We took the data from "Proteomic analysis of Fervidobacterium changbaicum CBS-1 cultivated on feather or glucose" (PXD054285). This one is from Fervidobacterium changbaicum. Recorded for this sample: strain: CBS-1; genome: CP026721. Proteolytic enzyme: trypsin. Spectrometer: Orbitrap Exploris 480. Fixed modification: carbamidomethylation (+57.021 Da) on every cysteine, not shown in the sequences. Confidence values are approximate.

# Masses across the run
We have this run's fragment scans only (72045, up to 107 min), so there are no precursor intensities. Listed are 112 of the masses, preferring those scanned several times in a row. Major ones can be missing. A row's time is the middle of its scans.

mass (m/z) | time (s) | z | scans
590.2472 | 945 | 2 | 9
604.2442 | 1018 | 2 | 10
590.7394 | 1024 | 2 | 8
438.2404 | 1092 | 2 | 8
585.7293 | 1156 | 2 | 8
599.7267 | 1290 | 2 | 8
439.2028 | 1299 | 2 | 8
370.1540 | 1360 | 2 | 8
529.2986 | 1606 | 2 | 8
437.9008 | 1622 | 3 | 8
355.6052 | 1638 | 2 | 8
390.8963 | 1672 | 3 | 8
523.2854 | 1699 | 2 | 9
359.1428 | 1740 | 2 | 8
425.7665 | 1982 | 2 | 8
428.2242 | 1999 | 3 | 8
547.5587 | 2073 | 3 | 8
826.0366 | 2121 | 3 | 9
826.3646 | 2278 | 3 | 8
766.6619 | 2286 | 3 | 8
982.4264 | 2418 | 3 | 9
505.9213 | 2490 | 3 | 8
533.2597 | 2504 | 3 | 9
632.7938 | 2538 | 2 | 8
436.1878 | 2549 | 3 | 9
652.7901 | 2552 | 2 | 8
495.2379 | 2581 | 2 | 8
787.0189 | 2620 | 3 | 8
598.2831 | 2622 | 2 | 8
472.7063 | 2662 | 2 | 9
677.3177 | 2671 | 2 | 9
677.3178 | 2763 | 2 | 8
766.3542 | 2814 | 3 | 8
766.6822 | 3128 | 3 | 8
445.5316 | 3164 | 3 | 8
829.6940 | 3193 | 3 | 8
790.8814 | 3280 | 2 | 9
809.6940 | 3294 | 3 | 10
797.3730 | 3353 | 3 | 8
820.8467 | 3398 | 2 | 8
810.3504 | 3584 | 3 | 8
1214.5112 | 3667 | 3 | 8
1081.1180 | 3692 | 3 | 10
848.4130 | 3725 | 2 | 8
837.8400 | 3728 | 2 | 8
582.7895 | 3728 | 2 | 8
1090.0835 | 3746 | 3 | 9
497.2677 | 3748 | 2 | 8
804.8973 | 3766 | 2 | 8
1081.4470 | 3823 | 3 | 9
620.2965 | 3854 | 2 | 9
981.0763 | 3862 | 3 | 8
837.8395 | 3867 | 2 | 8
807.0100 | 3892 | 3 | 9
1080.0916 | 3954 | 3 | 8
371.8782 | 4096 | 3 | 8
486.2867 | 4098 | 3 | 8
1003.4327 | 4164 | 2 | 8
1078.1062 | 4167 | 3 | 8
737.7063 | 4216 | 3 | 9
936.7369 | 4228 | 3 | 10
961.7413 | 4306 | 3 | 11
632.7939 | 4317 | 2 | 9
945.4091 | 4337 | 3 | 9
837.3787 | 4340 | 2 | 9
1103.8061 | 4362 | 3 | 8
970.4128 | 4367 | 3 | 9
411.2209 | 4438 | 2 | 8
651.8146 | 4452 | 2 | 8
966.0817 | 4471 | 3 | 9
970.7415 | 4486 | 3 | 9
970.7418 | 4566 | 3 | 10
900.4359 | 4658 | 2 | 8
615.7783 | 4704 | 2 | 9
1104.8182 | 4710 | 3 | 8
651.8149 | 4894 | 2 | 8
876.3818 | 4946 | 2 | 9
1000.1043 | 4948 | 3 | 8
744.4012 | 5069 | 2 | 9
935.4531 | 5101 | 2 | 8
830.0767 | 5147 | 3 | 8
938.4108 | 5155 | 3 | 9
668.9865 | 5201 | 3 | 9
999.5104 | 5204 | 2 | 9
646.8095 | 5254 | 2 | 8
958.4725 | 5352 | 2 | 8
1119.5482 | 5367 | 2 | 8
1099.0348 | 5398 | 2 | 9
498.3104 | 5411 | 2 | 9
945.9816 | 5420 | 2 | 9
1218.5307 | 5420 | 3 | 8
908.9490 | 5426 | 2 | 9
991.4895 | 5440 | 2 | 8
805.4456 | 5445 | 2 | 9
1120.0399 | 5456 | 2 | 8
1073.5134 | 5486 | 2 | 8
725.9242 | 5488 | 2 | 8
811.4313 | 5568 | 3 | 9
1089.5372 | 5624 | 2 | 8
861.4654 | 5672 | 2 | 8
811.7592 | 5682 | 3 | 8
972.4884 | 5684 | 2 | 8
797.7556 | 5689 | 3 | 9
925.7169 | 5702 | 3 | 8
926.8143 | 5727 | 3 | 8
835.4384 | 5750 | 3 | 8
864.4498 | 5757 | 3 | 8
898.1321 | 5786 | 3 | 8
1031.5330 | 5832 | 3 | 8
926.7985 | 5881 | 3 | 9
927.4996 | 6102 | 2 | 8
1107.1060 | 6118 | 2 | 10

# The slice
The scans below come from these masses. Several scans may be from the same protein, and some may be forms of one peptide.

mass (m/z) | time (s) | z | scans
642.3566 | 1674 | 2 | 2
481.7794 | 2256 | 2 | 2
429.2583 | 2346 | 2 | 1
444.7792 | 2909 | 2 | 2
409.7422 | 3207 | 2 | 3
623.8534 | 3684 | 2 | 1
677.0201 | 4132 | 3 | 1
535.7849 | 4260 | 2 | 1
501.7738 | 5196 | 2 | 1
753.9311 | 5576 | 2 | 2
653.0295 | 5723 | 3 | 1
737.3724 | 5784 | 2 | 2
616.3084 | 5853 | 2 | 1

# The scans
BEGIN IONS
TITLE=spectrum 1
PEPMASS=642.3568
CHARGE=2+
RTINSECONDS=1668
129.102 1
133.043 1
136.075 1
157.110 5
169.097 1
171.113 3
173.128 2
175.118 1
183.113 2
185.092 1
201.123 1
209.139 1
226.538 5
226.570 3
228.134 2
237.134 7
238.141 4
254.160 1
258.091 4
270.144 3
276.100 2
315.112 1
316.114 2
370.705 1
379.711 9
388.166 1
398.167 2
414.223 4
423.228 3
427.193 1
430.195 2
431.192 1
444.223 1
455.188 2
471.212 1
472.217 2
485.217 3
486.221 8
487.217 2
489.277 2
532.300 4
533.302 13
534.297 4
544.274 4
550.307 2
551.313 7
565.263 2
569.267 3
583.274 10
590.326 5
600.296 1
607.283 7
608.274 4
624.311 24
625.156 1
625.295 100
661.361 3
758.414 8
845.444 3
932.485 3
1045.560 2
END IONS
Leading candidate: no reliable match

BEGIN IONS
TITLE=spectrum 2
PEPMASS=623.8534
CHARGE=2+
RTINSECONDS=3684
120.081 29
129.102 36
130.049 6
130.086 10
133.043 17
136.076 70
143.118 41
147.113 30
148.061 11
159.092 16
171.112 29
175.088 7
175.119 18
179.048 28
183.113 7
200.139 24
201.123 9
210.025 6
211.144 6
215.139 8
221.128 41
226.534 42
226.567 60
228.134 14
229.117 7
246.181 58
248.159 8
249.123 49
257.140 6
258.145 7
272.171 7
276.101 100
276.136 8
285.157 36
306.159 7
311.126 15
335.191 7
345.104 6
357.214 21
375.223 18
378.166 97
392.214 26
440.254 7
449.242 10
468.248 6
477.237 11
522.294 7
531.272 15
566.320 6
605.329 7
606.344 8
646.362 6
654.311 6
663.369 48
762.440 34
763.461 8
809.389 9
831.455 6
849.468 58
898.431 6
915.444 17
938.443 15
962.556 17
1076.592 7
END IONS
Leading candidate: GLNLSVGTIGSTK (confidence 0.99)
From: MetA-pathway of phenol degradation (CBS1_03560, A0ABX5QRA2)
Interpreted peaks:
129.102 y_1-H2O
130.086 y_1-NH3
143.118 a_2
147.113 y_1
171.112 b_2
248.159 y_2
258.145 int(VGT)
285.157 b_3
335.191 y_3
357.214 int(LSVG)
392.214 y_4
468.248 b_5-NH3
566.320 b_6-H2O
606.344 y_6
663.369 y_7
762.440 y_8
831.455 y_9-H2O
849.468 y_9
962.556 y_10
1076.592 y_11

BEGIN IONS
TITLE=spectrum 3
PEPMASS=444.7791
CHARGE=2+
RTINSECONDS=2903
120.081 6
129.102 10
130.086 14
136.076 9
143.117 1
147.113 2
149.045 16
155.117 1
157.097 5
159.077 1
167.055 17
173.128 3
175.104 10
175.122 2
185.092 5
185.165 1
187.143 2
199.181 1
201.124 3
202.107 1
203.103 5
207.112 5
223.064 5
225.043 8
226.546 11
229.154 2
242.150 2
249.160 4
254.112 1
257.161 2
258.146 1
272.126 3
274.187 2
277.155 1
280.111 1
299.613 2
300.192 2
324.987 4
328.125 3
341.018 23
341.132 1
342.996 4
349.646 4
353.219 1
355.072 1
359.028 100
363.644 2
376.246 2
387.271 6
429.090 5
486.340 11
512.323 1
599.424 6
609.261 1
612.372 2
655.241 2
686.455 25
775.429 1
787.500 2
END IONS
Leading candidate: TTSLVLVR (confidence 0.99)
From: Flagellar biosynthesis protein FliZ (CBS1_00360, A0AAE5X9V3)
Interpreted peaks:
185.092 b_2-H2O
203.103 b_2
257.161 y_2-NH3
272.126 b_3-H2O
274.187 y_2
300.192 int(SLV)
387.271 y_3
486.340 y_4
599.424 y_5
686.455 y_6
787.500 y_7

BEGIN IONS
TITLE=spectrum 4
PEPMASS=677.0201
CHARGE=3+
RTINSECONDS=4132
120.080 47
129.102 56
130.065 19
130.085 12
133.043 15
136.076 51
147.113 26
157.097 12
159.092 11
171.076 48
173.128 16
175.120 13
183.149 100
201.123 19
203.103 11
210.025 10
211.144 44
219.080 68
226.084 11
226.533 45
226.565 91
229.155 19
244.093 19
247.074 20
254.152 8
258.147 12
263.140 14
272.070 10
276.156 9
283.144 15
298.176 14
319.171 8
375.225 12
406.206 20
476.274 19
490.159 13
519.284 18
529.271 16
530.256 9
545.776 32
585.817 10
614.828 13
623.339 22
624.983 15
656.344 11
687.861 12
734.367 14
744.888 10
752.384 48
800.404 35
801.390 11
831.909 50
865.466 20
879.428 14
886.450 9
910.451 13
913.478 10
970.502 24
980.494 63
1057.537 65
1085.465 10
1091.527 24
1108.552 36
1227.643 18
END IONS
Leading candidate: no peptide assigned
A peptide near this m/z would explain some peaks: DMQDIEFTVEK, 2+, precursor 677.81. Ions: y_1 147.113, b_2 247.074, y_2 276.156, y_3 375.225, y_4 476.274, b_4 490.159, y_5 623.339, y_6 752.384, y_7 865.466, y_8 980.494, y_9 1108.552

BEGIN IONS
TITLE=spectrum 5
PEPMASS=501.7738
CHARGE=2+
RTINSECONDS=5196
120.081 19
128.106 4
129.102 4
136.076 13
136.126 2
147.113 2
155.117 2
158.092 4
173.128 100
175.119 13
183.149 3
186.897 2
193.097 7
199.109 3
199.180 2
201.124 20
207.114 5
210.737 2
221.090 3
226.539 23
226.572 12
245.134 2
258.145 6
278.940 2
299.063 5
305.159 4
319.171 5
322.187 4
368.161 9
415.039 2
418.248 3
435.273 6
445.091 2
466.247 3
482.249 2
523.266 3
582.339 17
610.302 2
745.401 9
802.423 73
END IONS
Leading candidate: SLGYFLFR (confidence 0.99)
From: MetA-pathway of phenol degradation (CBS1_03560, A0ABX5QRA2)
Interpreted peaks:
120.081 imm(F)
136.076 imm(Y)
158.092 y_1-NH3
173.128 a_2
175.119 y_1
193.097 int(GY-CO)
201.124 b_2
221.090 int(GY)
258.145 b_3
305.159 y_2-NH3
322.187 y_2
368.161 int(GYF)
418.248 y_3-NH3
435.273 y_3
582.339 y_4
745.401 y_5
802.423 y_6

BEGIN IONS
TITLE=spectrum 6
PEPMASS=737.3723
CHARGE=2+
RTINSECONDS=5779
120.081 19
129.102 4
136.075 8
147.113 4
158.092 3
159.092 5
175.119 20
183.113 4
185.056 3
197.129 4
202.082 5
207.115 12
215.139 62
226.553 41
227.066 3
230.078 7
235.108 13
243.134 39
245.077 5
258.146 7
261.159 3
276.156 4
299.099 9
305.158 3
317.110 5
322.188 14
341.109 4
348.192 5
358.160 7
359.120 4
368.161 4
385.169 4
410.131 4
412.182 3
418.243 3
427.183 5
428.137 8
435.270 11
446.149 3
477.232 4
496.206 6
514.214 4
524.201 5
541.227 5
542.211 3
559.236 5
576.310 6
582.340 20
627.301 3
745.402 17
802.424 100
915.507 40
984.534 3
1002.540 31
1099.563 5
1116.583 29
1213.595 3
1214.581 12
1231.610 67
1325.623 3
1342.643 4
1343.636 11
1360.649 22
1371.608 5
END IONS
Compared with scan 5, this peptide measures about 471.20 Da heavier. Shared peaks include scan 5's y_1, y_2, y_3, y_4, y_5 and y_6.
Leading candidate: IEDNSLGYFLFR (confidence 0.99)
From: MetA-pathway of phenol degradation (CBS1_03560, A0ABX5QRA2)
Interpreted peaks:
120.081 imm(F)
136.075 imm(Y)
158.092 y_1-NH3
175.119 y_1
202.082 int(NS)
215.139 a_2
227.066 int(ED-H2O)
230.078 int(DN)
243.134 b_2
245.077 int(ED)
258.146 int(SLG)
261.159 int(FL)
299.099 int(DNS-H2O)
305.158 y_2-NH3
317.110 int(DNS)
322.188 y_2
341.109 int(EDN-H2O)
358.160 b_3
359.120 int(EDN)
368.161 int(GYF)
418.243 y_3-NH3
435.270 y_3
446.149 int(EDNS)
541.227 b_5-H2O
542.211 b_5-NH3
559.236 b_5
582.340 y_4
745.402 y_5
802.424 y_6
915.507 y_7
984.534 y_8-H2O
1002.540 y_8
1099.563 y_9-NH3
1116.583 y_9
1213.595 y_10-H2O
1214.581 y_10-NH3
1231.610 y_10
1342.643 y_11-H2O
1343.636 y_11-NH3
1360.649 y_11

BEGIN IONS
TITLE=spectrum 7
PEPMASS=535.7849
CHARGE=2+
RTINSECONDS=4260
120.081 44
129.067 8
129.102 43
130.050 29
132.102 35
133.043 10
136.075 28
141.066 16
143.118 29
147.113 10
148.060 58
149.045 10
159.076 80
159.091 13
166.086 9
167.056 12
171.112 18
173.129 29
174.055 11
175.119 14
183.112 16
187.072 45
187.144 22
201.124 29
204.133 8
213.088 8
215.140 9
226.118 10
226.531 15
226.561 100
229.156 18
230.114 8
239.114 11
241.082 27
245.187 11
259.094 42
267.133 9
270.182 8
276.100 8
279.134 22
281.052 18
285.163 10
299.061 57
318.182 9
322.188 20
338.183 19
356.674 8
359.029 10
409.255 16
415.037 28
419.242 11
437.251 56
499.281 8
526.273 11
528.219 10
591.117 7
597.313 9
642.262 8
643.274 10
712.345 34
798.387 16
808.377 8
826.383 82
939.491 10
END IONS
Leading candidate: no peptide assigned

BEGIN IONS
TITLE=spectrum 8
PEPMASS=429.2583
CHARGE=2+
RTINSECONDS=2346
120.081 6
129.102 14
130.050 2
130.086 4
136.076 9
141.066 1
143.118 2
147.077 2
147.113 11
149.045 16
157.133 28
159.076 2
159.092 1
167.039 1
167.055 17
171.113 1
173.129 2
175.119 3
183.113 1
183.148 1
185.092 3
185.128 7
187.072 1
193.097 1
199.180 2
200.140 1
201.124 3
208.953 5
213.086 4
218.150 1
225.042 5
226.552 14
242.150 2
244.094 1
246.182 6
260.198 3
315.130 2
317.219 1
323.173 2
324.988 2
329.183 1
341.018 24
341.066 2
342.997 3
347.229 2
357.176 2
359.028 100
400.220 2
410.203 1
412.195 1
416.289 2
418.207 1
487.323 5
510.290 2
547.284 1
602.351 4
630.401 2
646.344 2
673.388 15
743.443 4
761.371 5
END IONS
Leading candidate: ALADAGLVK (confidence 0.90)
From: Transcriptional repressor (CBS1_00165, A0AAE5XDY4)
Interpreted peaks:
129.102 y_1-H2O
130.086 y_1-NH3
147.113 y_1
157.133 a_2
185.128 b_2
242.150 int(AGL)
244.094 int(DAG)
246.182 y_2
315.130 int(ADAG)
357.176 int(DAGL)
416.289 y_4
487.323 y_5
602.351 y_6
673.388 y_7

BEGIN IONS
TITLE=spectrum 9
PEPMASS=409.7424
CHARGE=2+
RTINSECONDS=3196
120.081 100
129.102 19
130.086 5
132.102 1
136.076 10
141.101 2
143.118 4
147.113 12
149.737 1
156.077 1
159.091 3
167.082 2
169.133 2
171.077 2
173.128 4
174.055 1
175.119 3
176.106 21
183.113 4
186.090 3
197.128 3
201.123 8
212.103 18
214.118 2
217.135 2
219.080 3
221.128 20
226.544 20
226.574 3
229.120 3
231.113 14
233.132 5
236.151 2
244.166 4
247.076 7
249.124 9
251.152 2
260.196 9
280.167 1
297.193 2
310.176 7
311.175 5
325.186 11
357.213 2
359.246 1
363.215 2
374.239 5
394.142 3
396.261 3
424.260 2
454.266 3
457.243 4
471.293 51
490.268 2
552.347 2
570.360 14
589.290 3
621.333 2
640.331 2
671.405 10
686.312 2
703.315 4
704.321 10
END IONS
Leading candidate: FTVPNIK (confidence 0.99)
From: MetA-pathway of phenol degradation (CBS1_03560, A0ABX5QRA2)
Interpreted peaks:
120.081 imm(F)
129.102 y_1-H2O
130.086 y_1-NH3
147.113 y_1
169.133 int(VP-CO)
173.128 int(TV-CO)
183.113 int(TV-H2O)
197.128 int(VP)
201.123 int(TV)
212.103 int(PN)
221.128 a_2
231.113 b_2-H2O
236.151 y_4²⁺
249.124 b_2
260.196 y_2
325.186 int(PNI)
357.213 y_3-NH3
374.239 y_3
454.266 y_4-NH3
471.293 y_4
570.360 y_5
671.405 y_6

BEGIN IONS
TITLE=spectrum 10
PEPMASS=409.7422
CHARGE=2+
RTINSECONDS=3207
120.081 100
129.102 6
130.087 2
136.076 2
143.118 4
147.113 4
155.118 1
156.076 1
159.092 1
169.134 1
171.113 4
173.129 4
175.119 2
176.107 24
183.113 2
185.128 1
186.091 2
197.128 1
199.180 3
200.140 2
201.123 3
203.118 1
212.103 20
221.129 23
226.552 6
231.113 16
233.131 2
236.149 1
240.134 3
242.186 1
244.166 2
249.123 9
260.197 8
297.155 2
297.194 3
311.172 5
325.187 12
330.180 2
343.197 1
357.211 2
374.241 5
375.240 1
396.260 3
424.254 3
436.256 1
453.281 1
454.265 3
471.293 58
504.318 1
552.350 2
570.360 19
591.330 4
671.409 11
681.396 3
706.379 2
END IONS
Same precursor as scan 9 and at about the same time. The peaks in common include that scan's b_2, y_1, y_2, y_3, y_4, y_4²⁺, y_5 and y_6.
Leading candidate: FTVPNIK (confidence 0.99)
From: MetA-pathway of phenol degradation (CBS1_03560, A0ABX5QRA2)
Interpreted peaks:
120.081 imm(F)
129.102 y_1-H2O
130.087 y_1-NH3
147.113 y_1
169.134 int(VP-CO)
173.129 int(TV-CO)
183.113 int(TV-H2O)
197.128 int(VP)
201.123 int(TV)
212.103 int(PN)
221.129 a_2
231.113 b_2-H2O
236.149 y_4²⁺
242.186 y_2-H2O
249.123 b_2
260.197 y_2
311.172 int(VPN)
325.187 int(PNI)
330.180 b_3-H2O
357.211 y_3-NH3
374.241 y_3
424.254 int(VPNI)
453.281 y_4-H2O
454.265 y_4-NH3
471.293 y_4
570.360 y_5
671.409 y_6

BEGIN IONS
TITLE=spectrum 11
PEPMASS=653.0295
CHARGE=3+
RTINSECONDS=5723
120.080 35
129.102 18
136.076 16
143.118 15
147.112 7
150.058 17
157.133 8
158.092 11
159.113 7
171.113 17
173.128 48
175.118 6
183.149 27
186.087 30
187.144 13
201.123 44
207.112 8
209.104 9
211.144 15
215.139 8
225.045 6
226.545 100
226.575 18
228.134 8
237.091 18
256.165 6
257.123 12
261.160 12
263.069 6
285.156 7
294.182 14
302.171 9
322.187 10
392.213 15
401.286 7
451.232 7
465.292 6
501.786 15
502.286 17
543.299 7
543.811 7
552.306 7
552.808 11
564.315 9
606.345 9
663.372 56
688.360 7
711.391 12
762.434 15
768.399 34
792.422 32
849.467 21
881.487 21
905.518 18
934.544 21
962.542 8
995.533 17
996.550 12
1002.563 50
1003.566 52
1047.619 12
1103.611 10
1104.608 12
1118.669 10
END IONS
Against scan 2, this peptide measures about 710.37 Da heavier. Shared peaks include scan 2's y_1, y_4, y_6, y_7, y_8, y_9 and y_10. Shifted by that mass: that scan's b_2 to 881.487 (b_8 here), b_3 to 995.533 (b_9 here).
Leading candidate: AHLELFGLNLSVGTIGSTK (confidence 0.99)
From: MetA-pathway of phenol degradation (CBS1_03560, A0ABX5QRA2)
Interpreted peaks:
120.080 imm(F)
129.102 y_1-H2O
147.112 y_1
209.104 b_2
285.156 int(GLN)
322.187 b_3
392.213 y_4
451.232 b_4
564.315 b_5
606.345 y_6
663.372 y_7
711.391 b_6
762.434 y_8
768.399 b_7
849.467 y_9
881.487 b_8
962.542 y_10
995.533 b_9

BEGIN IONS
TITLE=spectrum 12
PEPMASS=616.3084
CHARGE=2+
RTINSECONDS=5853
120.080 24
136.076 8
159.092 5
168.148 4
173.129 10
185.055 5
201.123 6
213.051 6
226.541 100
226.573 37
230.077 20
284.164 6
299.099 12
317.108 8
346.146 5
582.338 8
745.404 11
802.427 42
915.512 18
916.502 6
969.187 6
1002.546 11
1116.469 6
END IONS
Against scan 5, this peptide measures about 229.07 Da heavier. Shared peaks include scan 5's y_4, y_5 and y_6.
Leading candidate: DNSLGYFLFR (confidence 0.99)
From: MetA-pathway of phenol degradation (CBS1_03560, A0ABX5QRA2)
Interpreted peaks:
120.080 imm(F)
136.076 imm(Y)
173.129 int(SL-CO)
201.123 int(SL)
213.051 b_2-NH3
230.077 b_2
299.099 b_3-H2O
317.108 b_3
582.338 y_4
745.404 y_5
802.427 y_6
915.512 y_7
1002.546 y_8

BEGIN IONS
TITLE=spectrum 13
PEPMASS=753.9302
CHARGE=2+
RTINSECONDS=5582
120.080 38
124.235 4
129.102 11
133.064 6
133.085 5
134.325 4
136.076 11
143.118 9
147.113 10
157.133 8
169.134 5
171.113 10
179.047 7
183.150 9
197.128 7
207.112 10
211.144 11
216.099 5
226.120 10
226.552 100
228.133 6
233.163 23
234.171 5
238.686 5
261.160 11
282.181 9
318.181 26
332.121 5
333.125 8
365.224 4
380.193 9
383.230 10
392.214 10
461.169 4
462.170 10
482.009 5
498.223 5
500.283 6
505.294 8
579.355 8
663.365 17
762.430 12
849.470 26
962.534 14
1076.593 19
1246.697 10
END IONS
Relative to scan 2, this peptide measures about 260.15 Da heavier. The peaks in common include that scan's y_1, y_4, y_7, y_8, y_9 and y_11.
Leading candidate: LFGLNLSVGTIGSTK (confidence 0.99)
From: MetA-pathway of phenol degradation (CBS1_03560, A0ABX5QRA2)
Interpreted peaks:
120.080 imm(F)
129.102 y_1-H2O
143.118 int(GL-CO)
147.113 y_1
171.113 int(GL)
228.133 int(LN)
233.163 a_2
261.160 b_2
318.181 b_3
392.214 y_4
505.294 y_5
663.365 y_7
762.430 y_8
849.470 y_9
1076.593 y_11
1246.697 y_13

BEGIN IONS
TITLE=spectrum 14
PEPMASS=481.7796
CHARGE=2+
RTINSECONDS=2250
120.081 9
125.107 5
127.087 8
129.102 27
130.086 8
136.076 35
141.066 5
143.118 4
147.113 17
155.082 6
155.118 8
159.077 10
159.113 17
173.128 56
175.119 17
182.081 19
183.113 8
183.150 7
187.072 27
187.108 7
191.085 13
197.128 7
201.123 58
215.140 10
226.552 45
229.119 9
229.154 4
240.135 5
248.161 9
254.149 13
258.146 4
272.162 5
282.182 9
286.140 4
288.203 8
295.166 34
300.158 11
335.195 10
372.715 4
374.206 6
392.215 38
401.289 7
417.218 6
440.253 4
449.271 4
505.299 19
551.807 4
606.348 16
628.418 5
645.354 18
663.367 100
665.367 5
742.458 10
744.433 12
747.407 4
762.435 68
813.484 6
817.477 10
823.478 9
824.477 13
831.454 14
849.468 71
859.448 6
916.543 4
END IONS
Compared with scan 2, this peptide measures about 284.15 Da lighter. The peaks in common include that scan's y_1, y_2, y_3, y_4, y_6, y_7, y_8 and y_9.
Leading candidate: LSVGTIGSTK (confidence 0.99)
From: MetA-pathway of phenol degradation (CBS1_03560, A0ABX5QRA2)
Interpreted peaks:
129.102 y_1-H2O
130.086 y_1-NH3
141.066 int(GT-H2O)
147.113 y_1
159.077 int(GT)
159.113 int(SV-CO)
173.128 a_2
183.113 b_2-H2O
187.108 int(SV)
197.128 int(TI-H2O)
201.123 b_2
215.140 int(TI)
240.135 int(VGT-H2O)
248.161 y_2
254.149 int(GTI-H2O)
258.146 int(VGT)
272.162 int(GTI)
282.182 b_3-H2O
295.166 y_6-NH3²⁺
335.195 y_3
372.715 y_8-H2O²⁺
374.206 y_4-H2O
392.215 y_4
440.253 b_5-H2O
505.299 y_5
606.348 y_6
645.354 y_7-H2O
663.367 y_7
744.433 y_8-H2O
762.435 y_8
831.454 y_9-H2O
849.468 y_9

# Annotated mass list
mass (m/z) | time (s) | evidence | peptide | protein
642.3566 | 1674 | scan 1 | no label | -
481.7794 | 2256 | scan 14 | LSVGTIGSTK | MetA-pathway of phenol degradation (A0ABX5QRA2)
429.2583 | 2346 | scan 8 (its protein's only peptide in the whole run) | ALADAGLVK | Transcriptional repressor (A0AAE5XDY4) (rests on one peptide)
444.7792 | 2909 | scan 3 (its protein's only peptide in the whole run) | TTSLVLVR | Flagellar biosynthesis protein FliZ (A0AAE5X9V3) (rests on one peptide)
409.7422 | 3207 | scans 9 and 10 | FTVPNIK | MetA-pathway of phenol degradation (A0ABX5QRA2)
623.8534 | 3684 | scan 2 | GLNLSVGTIGSTK | MetA-pathway of phenol degradation (A0ABX5QRA2)
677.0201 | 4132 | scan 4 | no label | -
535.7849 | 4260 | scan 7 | no label | -
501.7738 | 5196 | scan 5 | SLGYFLFR | MetA-pathway of phenol degradation (A0ABX5QRA2)
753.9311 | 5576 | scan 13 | LFGLNLSVGTIGSTK | MetA-pathway of phenol degradation (A0ABX5QRA2)
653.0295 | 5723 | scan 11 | AHLELFGLNLSVGTIGSTK | MetA-pathway of phenol degradation (A0ABX5QRA2)
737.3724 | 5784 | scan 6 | IEDNSLGYFLFR | MetA-pathway of phenol degradation (A0ABX5QRA2)
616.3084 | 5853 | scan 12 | DNSLGYFLFR | MetA-pathway of phenol degradation (A0ABX5QRA2)

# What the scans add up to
- Scans 2, 5, 6, 9, 10, 11, 12, 13 and 14: 8 peptides of MetA-pathway of phenol degradation (CBS1_03560, A0ABX5QRA2). These scans cover residues 61-79 and 181-199 of its 263 residues.